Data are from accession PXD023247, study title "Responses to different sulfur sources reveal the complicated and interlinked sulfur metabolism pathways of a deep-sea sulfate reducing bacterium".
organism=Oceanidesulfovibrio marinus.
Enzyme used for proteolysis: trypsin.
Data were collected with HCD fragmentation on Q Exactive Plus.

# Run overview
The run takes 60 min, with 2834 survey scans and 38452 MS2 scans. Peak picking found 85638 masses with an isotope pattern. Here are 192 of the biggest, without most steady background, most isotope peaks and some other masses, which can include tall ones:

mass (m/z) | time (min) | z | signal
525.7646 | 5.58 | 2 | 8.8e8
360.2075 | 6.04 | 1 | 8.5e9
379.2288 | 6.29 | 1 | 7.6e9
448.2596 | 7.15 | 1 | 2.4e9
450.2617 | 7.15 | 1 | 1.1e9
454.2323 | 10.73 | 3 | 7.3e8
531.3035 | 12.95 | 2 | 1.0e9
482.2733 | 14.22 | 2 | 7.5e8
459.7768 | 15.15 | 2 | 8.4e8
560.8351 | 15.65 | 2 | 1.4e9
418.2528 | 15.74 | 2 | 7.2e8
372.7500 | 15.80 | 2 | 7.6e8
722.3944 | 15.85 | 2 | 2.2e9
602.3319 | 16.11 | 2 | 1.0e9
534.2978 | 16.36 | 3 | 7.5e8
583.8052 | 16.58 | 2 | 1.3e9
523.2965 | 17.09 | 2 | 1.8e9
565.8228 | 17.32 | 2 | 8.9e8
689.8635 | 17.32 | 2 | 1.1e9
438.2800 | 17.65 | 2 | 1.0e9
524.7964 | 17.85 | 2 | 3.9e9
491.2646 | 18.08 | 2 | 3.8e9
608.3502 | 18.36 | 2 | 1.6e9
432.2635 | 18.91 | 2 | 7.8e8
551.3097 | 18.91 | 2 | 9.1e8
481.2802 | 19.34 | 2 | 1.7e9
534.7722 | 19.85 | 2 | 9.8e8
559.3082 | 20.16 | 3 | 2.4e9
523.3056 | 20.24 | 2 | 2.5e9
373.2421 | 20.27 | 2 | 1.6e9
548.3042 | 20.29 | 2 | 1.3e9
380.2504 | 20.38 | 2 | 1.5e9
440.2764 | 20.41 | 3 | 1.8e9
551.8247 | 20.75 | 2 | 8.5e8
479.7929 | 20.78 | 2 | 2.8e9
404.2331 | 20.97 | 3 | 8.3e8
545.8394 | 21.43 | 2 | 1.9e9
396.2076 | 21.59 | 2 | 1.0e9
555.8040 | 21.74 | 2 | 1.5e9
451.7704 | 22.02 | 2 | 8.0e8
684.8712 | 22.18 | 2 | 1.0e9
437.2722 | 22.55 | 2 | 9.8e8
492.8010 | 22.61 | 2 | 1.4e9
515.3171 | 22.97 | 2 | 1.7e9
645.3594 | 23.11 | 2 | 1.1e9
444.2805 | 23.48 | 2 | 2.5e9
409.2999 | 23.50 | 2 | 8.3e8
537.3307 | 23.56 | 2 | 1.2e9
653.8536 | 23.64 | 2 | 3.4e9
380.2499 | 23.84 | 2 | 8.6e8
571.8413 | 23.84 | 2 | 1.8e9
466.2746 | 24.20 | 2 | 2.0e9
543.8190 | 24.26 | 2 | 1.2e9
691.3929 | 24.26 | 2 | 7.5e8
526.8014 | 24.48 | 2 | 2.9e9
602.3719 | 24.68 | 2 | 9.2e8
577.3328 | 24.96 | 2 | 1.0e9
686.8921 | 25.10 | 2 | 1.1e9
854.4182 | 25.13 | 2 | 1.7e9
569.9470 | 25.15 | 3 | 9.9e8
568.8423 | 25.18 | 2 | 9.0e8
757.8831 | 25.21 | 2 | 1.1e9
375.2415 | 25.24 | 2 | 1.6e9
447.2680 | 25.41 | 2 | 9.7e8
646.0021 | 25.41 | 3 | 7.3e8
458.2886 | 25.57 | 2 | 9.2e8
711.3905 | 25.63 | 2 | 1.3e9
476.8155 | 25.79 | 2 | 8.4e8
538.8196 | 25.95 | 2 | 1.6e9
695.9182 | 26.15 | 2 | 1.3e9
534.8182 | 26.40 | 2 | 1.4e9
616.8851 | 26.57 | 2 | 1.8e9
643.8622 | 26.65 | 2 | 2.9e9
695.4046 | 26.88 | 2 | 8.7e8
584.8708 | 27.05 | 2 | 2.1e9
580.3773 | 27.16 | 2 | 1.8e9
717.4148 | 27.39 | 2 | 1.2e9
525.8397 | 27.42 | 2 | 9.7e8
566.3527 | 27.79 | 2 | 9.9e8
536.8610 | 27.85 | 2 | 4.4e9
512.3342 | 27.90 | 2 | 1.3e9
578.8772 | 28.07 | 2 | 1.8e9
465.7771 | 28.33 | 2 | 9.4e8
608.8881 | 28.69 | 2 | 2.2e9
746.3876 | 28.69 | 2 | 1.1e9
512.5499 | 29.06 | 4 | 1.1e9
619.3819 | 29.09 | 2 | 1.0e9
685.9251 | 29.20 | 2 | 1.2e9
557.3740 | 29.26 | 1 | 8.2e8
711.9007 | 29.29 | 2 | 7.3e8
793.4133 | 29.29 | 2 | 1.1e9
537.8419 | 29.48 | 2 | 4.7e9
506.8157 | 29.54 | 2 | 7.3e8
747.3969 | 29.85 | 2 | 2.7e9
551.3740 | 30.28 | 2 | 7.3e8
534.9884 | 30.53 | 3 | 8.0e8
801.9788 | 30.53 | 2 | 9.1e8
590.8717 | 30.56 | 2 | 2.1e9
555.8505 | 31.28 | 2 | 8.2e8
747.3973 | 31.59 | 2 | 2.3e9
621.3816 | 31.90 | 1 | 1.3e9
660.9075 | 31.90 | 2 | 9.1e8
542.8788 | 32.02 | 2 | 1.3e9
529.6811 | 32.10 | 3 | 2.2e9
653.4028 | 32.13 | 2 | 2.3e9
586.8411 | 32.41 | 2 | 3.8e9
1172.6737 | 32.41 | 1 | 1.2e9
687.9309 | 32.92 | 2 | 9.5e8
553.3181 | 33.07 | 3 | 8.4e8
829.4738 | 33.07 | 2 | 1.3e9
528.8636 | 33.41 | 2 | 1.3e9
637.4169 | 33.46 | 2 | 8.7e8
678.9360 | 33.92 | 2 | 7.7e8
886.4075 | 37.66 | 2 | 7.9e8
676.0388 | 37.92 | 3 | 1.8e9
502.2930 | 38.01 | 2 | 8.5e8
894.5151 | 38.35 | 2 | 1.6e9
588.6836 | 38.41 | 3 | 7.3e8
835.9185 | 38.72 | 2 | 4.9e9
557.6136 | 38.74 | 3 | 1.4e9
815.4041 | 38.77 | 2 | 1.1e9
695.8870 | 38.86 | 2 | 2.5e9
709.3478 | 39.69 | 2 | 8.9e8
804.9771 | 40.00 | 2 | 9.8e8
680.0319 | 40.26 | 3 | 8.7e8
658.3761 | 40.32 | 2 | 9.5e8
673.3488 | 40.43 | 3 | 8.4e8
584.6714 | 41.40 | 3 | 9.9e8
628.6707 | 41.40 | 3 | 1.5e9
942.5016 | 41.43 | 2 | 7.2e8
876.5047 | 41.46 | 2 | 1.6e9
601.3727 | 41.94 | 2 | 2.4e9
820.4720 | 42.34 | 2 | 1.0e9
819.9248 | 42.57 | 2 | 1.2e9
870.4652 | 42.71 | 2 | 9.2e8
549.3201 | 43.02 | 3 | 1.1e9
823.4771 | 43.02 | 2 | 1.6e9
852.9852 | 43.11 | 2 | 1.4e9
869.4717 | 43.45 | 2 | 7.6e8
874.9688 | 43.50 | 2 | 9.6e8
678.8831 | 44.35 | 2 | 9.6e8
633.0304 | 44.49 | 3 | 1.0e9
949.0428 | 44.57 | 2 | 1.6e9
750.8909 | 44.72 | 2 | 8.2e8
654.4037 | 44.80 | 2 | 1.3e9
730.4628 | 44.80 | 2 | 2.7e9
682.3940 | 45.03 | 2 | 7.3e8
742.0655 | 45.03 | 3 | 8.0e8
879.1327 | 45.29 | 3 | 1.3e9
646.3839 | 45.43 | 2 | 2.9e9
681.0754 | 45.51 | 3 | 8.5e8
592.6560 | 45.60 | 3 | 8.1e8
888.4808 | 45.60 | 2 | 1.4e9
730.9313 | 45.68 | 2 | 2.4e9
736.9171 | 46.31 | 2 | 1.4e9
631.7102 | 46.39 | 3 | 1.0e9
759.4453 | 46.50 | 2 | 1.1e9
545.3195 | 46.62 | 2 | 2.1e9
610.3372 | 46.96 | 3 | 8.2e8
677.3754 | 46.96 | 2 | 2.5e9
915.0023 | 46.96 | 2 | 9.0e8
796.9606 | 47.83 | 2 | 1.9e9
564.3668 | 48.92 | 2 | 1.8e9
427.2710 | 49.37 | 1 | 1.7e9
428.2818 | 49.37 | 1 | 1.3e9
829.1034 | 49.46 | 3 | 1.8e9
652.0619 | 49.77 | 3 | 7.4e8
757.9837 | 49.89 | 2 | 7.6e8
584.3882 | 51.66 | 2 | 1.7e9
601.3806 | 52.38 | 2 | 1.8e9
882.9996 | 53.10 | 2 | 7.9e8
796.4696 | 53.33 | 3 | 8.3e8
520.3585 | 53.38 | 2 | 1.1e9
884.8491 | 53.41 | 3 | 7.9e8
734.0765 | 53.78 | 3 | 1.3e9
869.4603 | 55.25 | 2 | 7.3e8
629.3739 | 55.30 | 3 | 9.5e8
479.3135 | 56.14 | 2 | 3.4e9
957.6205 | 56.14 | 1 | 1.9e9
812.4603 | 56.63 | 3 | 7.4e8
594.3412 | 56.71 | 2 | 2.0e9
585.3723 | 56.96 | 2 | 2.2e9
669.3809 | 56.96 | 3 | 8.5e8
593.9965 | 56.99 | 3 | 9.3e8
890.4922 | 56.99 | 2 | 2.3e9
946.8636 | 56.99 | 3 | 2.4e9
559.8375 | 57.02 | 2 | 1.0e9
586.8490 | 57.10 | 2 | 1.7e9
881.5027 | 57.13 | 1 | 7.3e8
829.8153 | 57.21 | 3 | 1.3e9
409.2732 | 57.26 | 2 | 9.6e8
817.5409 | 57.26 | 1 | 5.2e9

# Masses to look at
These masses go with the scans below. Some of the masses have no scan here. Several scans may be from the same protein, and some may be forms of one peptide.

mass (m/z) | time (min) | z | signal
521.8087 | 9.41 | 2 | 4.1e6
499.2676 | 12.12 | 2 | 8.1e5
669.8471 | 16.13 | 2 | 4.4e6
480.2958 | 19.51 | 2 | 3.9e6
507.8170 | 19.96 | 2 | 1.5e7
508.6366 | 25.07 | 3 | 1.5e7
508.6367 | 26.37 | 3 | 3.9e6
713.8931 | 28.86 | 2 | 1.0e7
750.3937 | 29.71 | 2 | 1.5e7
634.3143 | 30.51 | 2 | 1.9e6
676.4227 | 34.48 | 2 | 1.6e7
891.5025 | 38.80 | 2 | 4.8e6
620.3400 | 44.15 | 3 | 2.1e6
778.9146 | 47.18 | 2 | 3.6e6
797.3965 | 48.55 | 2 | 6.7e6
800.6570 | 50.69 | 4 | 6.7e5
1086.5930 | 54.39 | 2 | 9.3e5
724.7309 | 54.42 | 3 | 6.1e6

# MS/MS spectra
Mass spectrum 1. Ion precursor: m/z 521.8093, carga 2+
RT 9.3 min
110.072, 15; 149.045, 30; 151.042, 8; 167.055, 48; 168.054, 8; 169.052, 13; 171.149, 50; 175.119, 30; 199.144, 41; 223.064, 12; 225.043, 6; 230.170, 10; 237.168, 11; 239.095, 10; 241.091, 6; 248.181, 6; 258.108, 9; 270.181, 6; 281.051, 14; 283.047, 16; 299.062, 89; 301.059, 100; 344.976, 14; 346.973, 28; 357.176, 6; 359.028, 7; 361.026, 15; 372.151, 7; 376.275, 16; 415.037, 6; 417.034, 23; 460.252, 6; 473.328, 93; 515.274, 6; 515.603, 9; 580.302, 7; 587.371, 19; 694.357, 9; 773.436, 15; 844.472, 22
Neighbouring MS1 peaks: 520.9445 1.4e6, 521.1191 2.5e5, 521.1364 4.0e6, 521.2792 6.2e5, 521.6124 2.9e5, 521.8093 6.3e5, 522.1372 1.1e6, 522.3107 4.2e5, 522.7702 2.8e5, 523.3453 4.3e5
Top candidate: VVAGENPK[TMT6plex] - 0.99
Protein: Branched-chain-amino-acid aminotransferase (ilvE, A0A6P1ZGY0)
Identified fragments: a2 171.149, b2 199.144, cleaved tag 230.170, internal AGE 258.108, b3 270.181, internal VAGE 357.176, internal AGEN 372.151, y1 376.275, y2 473.328, y3 587.371, y5 773.436, y6 844.472

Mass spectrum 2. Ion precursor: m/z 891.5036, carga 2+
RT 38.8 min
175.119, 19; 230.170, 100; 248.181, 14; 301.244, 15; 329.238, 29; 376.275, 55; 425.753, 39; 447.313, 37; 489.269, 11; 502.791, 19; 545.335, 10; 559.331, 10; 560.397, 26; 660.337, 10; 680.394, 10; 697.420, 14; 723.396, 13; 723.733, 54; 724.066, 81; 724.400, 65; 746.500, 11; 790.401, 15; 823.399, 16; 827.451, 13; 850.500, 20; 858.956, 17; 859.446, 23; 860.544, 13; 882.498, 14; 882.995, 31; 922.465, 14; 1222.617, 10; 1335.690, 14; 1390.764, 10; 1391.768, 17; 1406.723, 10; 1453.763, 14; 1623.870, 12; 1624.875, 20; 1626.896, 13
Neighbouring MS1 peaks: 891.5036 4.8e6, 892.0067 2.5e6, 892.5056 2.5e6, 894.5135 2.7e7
Top candidate: [TMT6plex]-VC[Carbamidomethyl]GNYVNSVLAK[TMT6plex] - 0.99
Protein: Branched-chain-amino-acid aminotransferase (ilvE, A0A6P1ZGY0)
Identified fragments: cleaved tag 230.170, a1 301.244, b1 329.238, y1 376.275, y2 447.313, b2 489.269, y3 560.397, b4 660.337, y5 746.500, b5 823.399, y6 860.544, prec-18^2 882.498, prec-17^2 882.995, b6 922.465, b9 1222.617, b10 1335.690, b11 1406.723, y11 1453.763

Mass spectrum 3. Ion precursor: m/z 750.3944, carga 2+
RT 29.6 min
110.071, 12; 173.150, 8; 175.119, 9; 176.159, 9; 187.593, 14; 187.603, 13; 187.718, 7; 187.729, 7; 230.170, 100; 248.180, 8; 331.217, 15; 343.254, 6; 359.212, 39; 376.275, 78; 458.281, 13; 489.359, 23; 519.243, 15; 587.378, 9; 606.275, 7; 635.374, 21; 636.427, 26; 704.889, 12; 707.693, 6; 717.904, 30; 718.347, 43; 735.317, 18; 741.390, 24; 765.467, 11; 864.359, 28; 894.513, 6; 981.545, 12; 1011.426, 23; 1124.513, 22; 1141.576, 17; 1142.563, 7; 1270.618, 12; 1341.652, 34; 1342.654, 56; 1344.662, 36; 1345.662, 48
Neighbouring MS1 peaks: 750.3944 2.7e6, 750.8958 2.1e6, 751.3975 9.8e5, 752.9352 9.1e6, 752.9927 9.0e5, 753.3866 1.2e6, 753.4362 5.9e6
Top candidate: [TMT6plex]-EC[Carbamidomethyl]SEEFLK[TMT6plex] - 0.99
Protein: Sigma-54-dependent Fis family transcriptional regulator (DQK91_19385, A0A6P1ZC68)
Identified fragments: cleaved tag 230.170, a1 331.217, b1 359.212, y1 376.275, y2 489.359, b2 519.243, b3 606.275, y3 636.427, b4 735.317, prec-18^2 741.390, y4 765.467, b5 864.359, y5 894.513, y6 981.545, b6 1011.426, b7 1124.513, y7 1141.576

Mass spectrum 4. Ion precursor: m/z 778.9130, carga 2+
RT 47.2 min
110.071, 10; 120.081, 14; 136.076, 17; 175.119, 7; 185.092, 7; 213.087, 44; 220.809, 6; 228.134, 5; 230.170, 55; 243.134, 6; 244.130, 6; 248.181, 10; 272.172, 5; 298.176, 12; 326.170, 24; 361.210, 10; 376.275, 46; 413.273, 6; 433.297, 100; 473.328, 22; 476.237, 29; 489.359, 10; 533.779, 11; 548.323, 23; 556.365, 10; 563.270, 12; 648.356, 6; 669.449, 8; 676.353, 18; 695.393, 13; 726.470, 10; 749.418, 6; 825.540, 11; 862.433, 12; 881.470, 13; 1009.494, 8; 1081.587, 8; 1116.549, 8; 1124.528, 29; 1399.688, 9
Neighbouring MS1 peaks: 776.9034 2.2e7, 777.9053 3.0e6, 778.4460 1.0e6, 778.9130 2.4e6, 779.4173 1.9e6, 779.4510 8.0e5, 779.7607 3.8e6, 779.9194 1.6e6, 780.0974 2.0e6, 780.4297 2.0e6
Top candidate: [TMT6plex]-MDSIWFDGK[TMT6plex] - 0.99
Protein: Branched-chain-amino-acid aminotransferase (ilvE, A0A6P1ZGY0)
Identified fragments: immonium F 120.081, cleaved tag 230.170, b1 361.210, y1 376.275, y2 433.297, b2 476.237, y3 548.323, b3 563.270, a4 648.356, b4 676.353, y4 695.393, b5 862.433, y5 881.470, b6 1009.494, y7 1081.587, b7 1124.528

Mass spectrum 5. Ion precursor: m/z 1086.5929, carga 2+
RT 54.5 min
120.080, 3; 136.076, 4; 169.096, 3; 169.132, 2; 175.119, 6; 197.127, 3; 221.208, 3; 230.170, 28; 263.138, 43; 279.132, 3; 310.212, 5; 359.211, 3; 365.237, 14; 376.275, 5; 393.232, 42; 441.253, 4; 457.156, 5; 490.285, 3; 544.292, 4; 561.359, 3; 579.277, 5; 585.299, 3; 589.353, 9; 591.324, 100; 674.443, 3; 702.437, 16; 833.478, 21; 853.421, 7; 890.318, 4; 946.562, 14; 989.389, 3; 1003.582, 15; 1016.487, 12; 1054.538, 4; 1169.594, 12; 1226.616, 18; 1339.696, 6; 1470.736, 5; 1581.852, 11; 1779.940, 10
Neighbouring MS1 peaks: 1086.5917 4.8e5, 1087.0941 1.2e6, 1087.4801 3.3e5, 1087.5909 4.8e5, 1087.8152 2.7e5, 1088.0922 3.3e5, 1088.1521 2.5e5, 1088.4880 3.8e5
Top candidate: [TMT6plex]-YPVLMIGPPPTADPAFTR - 0.99
Protein: SGNH hydrolase-type esterase domain-containing protein (E8L03_08390, A0ABX6NFY7)
Identified fragments: immonium F 120.080, immonium Y 136.076, internal PA 169.096, internal PV-28 169.132, y1 175.119, internal PV 197.127, cleaved tag 230.170, internal PVL 310.212, a1 365.237, b1 393.232, internal PVLM 441.253, b2 490.285, a3 561.359, internal PPPTAD 579.277, y11^2 585.299, b3 589.353, y5 591.324, a4 674.443, b4 702.437, b5 833.478, b6 946.562, b7 1003.582, y10-18 1054.538, y11 1169.594, y12 1226.616, y13 1339.696, y14 1470.736, b13 1581.852, y17 1779.940

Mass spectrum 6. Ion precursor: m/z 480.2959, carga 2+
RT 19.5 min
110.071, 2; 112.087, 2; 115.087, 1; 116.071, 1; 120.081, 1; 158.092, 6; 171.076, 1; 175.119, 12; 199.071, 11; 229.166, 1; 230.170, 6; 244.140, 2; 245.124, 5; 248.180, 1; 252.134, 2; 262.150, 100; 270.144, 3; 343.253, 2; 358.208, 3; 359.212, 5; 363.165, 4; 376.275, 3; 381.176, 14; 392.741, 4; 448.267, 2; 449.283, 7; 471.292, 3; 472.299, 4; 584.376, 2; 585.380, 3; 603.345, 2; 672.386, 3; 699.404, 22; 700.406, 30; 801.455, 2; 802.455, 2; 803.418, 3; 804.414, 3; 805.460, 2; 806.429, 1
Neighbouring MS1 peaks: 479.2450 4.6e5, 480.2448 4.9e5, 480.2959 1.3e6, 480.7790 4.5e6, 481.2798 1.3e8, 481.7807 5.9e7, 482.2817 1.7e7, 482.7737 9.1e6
Top candidate: [TMT6plex]-GASLGGIR - 0.55
Protein: Sigma-54-dependent Fis family transcriptional regulator (DQK91_19385, A0A6P1ZC68), if the peptide is right
Identified fragments: immonium R-17 112.087, y1-17 158.092, y1 175.119, cleaved tag 230.170, prec-18^2 471.292, b6 672.386

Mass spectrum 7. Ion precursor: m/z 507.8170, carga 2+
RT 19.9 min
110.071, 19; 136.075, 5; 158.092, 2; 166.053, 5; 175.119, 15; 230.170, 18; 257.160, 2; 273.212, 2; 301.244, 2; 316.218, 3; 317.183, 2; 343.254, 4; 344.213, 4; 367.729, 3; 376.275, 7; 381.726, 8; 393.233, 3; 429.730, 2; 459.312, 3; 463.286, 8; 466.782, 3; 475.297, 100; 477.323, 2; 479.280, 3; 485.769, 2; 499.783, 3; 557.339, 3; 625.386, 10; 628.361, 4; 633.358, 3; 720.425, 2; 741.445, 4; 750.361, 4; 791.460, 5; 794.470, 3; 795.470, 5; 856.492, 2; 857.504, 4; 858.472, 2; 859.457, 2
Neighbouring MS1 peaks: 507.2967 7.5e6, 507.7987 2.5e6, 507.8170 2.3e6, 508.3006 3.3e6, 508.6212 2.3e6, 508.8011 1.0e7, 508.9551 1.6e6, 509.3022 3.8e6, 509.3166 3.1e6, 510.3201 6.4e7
Top candidate: [TMT6plex]-VNNALVR - 0.65
Protein: GAF domain-containing protein (E8L03_07690, A0ABX6NGT8), if the peptide is right
Identified fragments: y1-17 158.092, y1 175.119, cleaved tag 230.170, y2-17 257.160, a1 301.244, b4 628.361, b5 741.445

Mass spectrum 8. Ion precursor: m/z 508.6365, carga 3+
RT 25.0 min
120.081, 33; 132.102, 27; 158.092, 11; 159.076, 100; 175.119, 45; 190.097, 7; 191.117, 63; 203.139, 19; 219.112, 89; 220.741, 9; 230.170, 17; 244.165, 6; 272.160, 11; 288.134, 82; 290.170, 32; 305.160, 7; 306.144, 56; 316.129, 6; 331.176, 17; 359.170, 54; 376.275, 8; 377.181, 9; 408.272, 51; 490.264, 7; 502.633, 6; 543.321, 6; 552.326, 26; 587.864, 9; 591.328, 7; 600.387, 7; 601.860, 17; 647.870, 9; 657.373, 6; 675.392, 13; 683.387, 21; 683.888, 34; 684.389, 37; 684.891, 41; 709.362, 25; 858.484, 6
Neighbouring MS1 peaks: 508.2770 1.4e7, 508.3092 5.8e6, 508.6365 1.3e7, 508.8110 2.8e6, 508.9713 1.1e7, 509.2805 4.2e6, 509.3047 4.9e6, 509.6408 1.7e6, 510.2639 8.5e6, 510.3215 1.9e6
Top candidate: [TMT6plex]-LK[TMT6plex]DGGSSVFR - 0.99
Protein: Branched-chain-amino-acid aminotransferase (ilvE, A0A6P1ZGY0)
Identified fragments: immonium F 120.081, y1-17 158.092, y1 175.119, cleaved tag 230.170, y2-17 305.160, b3^2 408.272, prec-18^3 502.633, b7-18^2 543.321, b7^2 552.326, y9^2 591.328, b8^2 601.860, b9^2 675.392, y7 709.362

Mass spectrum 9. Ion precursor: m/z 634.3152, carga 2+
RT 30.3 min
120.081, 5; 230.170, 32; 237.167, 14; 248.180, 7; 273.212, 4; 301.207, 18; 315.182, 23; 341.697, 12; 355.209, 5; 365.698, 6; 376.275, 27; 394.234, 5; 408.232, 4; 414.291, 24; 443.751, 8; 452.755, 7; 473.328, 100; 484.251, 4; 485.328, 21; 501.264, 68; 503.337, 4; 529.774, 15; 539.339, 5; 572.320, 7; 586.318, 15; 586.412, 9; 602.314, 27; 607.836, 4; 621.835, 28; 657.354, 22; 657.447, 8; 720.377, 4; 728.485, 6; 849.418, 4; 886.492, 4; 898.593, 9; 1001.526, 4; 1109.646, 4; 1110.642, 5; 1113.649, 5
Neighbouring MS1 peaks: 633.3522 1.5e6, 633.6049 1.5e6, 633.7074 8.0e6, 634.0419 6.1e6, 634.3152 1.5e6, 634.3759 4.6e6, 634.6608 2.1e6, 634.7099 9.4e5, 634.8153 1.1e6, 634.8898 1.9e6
Top candidate: [TMT6plex]-LFDDEPM[Oxidation]R - 0.90
Protein: SGNH hydrolase-type esterase domain-containing protein (E8L03_08390, A0ABX6NFY7)
Identified fragments: immonium F 120.081, cleaved tag 230.170, y3-64 355.209, y4-64 484.251, prec-64^2 602.314, b4 720.377, b5 849.418

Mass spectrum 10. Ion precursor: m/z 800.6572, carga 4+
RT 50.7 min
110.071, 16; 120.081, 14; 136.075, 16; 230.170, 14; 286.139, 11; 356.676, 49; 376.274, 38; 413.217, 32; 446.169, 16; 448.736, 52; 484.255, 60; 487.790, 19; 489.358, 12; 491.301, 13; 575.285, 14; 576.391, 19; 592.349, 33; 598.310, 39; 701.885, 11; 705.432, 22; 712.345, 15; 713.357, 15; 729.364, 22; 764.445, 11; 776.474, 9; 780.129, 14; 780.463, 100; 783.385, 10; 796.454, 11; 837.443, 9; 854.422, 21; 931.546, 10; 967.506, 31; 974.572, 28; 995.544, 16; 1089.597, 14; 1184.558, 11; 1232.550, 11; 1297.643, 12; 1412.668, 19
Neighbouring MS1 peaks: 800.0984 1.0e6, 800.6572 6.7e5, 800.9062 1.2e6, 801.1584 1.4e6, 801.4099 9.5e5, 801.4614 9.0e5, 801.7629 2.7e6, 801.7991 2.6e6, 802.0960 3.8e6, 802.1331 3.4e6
Top candidate: [TMT6plex]-TDEHLAALDFTAIDPDSYPHLLNM[Oxidation]VR - 0.90
Protein: PilZ domain-containing protein (DQK91_14570, A0A6P1ZFC7)
Identified fragments: immonium H 110.071, immonium F 120.081, immonium Y 136.075, cleaved tag 230.170, b4^2 356.676, b5^2 413.217, b6^2 448.736, b7^2 484.255, b3 575.285, b9^2 598.310, b4 712.345, b11-18^2 713.357, y12^2 729.364, y8-64 931.546, b7 967.506, y8 995.544

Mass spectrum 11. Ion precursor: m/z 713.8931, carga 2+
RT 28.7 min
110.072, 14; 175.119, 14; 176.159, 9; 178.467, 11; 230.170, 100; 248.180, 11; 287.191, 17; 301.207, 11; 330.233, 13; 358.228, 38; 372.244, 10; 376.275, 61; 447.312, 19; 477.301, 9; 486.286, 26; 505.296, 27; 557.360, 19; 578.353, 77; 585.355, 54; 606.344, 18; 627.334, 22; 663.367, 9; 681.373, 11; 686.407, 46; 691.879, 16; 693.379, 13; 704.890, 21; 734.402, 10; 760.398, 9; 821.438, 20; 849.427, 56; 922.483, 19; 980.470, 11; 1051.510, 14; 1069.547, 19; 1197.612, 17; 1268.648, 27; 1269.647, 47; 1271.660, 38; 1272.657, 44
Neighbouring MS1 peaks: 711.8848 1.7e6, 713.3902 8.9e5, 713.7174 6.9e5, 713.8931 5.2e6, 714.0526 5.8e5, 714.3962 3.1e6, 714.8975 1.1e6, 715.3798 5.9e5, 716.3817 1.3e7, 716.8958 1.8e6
Top candidate: [TMT6plex]-GAFTGADMAK[TMT6plex] - 0.99
Protein: Sigma-54-dependent Fis family transcriptional regulator (DQK91_19385, A0A6P1ZC68)
Identified fragments: cleaved tag 230.170, b1 287.191, a2 330.233, b2 358.228, y1 376.275, y2 447.312, a3 477.301, b3 505.296, y3 578.353, b4 606.344, b5 663.367, y4 693.379, prec-18^2 704.890, b6 734.402, y6 821.438, b7 849.427, y7 922.483, b8 980.470, b9 1051.510, y8 1069.547

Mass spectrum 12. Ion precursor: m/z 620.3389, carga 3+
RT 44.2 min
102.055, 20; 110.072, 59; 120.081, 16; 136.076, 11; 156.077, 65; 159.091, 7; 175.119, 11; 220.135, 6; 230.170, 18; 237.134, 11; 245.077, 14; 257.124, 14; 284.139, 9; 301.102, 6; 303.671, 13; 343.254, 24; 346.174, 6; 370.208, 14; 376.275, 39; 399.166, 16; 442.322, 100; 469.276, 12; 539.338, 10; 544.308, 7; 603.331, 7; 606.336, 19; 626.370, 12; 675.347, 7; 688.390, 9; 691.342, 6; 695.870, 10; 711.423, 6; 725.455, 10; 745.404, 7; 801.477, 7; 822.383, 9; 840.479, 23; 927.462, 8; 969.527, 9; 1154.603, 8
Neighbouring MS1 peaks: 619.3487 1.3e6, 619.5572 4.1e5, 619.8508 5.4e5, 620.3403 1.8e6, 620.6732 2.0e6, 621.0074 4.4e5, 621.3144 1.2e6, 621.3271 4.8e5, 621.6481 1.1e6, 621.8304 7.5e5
Top candidate: [TMT6plex]-LVPWDEANVHVLTH - 0.99
Protein: Branched-chain-amino-acid aminotransferase (ilvE, A0A6P1ZGY0)
Identified fragments: immonium E 102.055, immonium H 110.072, y1 156.077, immonium W 159.091, cleaved tag 230.170, internal VH 237.134, internal DE 245.077, y2 257.124, internal PW 284.139, y5^2 303.671, b1 343.254, y3 370.208, internal PWD 399.166, b2 442.322, y4 469.276, y5 606.336, b10^2 695.870, b4 725.455, b11^2 745.404, b5 840.479, b6 969.527, b8 1154.603

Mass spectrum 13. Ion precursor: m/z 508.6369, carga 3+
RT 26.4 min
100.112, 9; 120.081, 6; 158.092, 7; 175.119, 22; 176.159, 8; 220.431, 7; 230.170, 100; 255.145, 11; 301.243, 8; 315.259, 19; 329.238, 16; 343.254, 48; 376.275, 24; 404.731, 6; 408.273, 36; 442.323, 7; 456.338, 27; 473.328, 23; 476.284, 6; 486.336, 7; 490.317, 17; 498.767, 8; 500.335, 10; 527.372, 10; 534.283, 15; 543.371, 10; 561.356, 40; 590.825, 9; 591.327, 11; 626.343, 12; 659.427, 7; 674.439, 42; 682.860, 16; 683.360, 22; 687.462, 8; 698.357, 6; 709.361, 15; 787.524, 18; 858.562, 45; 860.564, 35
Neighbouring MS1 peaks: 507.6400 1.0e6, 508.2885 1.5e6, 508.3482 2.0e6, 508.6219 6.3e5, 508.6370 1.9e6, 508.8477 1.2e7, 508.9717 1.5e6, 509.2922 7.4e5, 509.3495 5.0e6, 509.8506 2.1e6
The same precursor as scan 8. Shared peaks include scan 8's b3^2, y1, y7 and y9^2.
Top candidate: [TMT6plex]-LK[TMT6plex]DGGSSVFR - 0.90
Protein: Branched-chain-amino-acid aminotransferase (ilvE, A0A6P1ZGY0)
Identified fragments: immonium F 120.081, y1-17 158.092, y1 175.119, cleaved tag 230.170, a1 315.259, b1 343.254, b3^2 408.273, y9^2 591.327, y7 709.361

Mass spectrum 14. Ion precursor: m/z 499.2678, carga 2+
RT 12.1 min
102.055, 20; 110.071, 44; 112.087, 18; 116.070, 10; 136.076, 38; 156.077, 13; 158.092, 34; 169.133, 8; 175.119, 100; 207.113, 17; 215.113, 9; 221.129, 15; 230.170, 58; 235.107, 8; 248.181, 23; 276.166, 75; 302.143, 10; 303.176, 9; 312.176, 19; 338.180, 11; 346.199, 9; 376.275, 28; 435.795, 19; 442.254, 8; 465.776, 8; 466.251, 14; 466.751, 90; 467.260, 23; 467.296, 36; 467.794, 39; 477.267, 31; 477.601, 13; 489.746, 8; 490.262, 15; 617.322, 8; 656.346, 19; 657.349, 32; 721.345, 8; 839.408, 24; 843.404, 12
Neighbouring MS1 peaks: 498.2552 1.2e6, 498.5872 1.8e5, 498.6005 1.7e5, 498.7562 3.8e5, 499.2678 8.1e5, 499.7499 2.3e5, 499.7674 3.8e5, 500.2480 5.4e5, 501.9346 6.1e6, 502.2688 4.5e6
Top candidate: [TMT6plex]-FGSGTSGR - 0.60
Protein: Uncharacterized protein (DQK91_02200, A0A6P1ZLT5), if the peptide is right
Identified fragments: immonium R-17 112.087, y1-17 158.092, y1 175.119, y2-17 215.113, cleaved tag 230.170, y3-17 302.143, prec-18^2 490.262

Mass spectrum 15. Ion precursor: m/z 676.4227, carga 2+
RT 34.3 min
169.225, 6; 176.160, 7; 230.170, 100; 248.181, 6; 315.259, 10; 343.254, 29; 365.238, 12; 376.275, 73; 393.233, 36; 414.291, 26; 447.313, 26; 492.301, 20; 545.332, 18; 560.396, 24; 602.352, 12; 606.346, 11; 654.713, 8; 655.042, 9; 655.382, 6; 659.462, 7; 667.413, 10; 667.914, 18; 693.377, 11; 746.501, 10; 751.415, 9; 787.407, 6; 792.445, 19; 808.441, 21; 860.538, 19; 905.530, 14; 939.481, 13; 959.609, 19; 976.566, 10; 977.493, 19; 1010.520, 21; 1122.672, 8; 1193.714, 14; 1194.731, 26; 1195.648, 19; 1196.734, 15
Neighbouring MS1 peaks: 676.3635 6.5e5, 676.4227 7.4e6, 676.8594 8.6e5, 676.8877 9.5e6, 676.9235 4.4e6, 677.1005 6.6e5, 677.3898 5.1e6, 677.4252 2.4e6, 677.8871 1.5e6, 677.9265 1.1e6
Relative to scan 2, the neutral mass is about 430.16 Da lighter. Recurring here: scan 2's y1, y2, y3, y5 and y6. Moved by the same mass: that scan's b5 to 393.233 (b1 here), b6 to 492.301 (b2 here), b9 to 792.445 (b5 here), b10 to 905.530 (b6 here), b11 to 976.566 (b7 here).
Top candidate: [TMT6plex]-YVNSVLAK[TMT6plex] - 0.99
Protein: Branched-chain-amino-acid aminotransferase (ilvE, A0A6P1ZGY0)
Identified fragments: cleaved tag 230.170, a1 365.238, y1 376.275, b1 393.233, y2 447.313, b2 492.301, y3 560.396, b3 606.346, y4 659.462, prec-18^2 667.413, prec-17^2 667.914, b4 693.377, y5 746.501, b5 792.445, y6 860.538, b6 905.530, y7 959.609, b7 976.566

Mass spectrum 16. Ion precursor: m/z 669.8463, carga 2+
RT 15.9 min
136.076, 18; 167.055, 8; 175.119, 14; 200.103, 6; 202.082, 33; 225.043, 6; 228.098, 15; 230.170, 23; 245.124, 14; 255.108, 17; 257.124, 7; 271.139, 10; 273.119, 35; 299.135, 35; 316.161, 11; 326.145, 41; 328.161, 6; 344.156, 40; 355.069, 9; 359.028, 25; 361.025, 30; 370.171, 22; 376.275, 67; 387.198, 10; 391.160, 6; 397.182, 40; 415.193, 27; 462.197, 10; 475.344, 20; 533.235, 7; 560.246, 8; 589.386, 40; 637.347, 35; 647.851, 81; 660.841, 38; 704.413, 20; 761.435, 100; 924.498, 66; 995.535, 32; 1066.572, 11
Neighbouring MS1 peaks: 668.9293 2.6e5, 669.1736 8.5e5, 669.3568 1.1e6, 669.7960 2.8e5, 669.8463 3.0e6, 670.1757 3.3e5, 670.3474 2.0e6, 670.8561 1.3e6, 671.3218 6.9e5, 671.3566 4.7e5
Top candidate: unassigned

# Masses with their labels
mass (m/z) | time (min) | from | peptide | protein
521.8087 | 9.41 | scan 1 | VVAGENPK[TMT6plex] | ilvE
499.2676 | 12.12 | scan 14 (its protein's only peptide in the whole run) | [TMT6plex]-FGSGTSGR (uncertain) | Uncharacterized protein (A0A6P1ZLT5), if the peptide is right (rests on one peptide)
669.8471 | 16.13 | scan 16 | unlabelled | -
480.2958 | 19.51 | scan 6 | [TMT6plex]-GASLGGIR (uncertain) | Sigma-54-dependent Fis family transcriptional regulator (A0A6P1ZC68), if the peptide is right
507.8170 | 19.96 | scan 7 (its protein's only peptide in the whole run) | [TMT6plex]-VNNALVR (uncertain) | GAF domain-containing protein (A0ABX6NGT8), if the peptide is right (rests on one peptide)
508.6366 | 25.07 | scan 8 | [TMT6plex]-LK[TMT6plex]DGGSSVFR | ilvE
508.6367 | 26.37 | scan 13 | [TMT6plex]-LK[TMT6plex]DGGSSVFR | ilvE
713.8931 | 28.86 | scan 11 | [TMT6plex]-GAFTGADMAK[TMT6plex] | Sigma-54-dependent Fis family transcriptional regulator (A0A6P1ZC68)
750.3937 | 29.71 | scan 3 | [TMT6plex]-EC[Carbamidomethyl]SEEFLK[TMT6plex] | Sigma-54-dependent Fis family transcriptional regulator (A0A6P1ZC68)
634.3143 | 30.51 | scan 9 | [TMT6plex]-LFDDEPM[Oxidation]R | SGNH hydrolase-type esterase domain-containing protein (A0ABX6NFY7)
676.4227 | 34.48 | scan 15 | [TMT6plex]-YVNSVLAK[TMT6plex] | ilvE
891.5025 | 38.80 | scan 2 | [TMT6plex]-VC[Carbamidomethyl]GNYVNSVLAK[TMT6plex] | ilvE
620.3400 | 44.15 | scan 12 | [TMT6plex]-LVPWDEANVHVLTH | ilvE
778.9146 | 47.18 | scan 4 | [TMT6plex]-MDSIWFDGK[TMT6plex] | ilvE
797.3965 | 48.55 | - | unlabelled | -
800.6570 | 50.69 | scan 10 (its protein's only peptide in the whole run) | [TMT6plex]-TDEHLAALDFTAIDPDSYPHLLNM[Oxidation]VR | PilZ domain-containing protein (A0A6P1ZFC7) (rests on one peptide)
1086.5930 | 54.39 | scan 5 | [TMT6plex]-YPVLMIGPPPTADPAFTR | SGNH hydrolase-type esterase domain-containing protein (A0ABX6NFY7)
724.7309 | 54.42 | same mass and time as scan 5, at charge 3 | [TMT6plex]-YPVLMIGPPPTADPAFTR | SGNH hydrolase-type esterase domain-containing protein (A0ABX6NFY7)

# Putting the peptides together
- Scans 1, 2, 4, 8, 12, 13 and 15: 6 peptides of Branched-chain-amino-acid aminotransferase (ilvE, A0A6P1ZGY0). These scans cover residues 5-27, 44-53, 160-171 and 289-296 of its 306 residues.
- Scans 3 and 11: 2 peptides of Sigma-54-dependent Fis family transcriptional regulator (DQK91_19385, A0A6P1ZC68). These scans cover residues 216-225 and 340-347 of its 461 residues. Scan 6 may belong here too.
- Scans 5 and 9: 2 peptides of SGNH hydrolase-type esterase domain-containing protein (E8L03_08390, A0ABX6NFY7). These scans cover residues 65-72 and 112-129 of its 203 residues.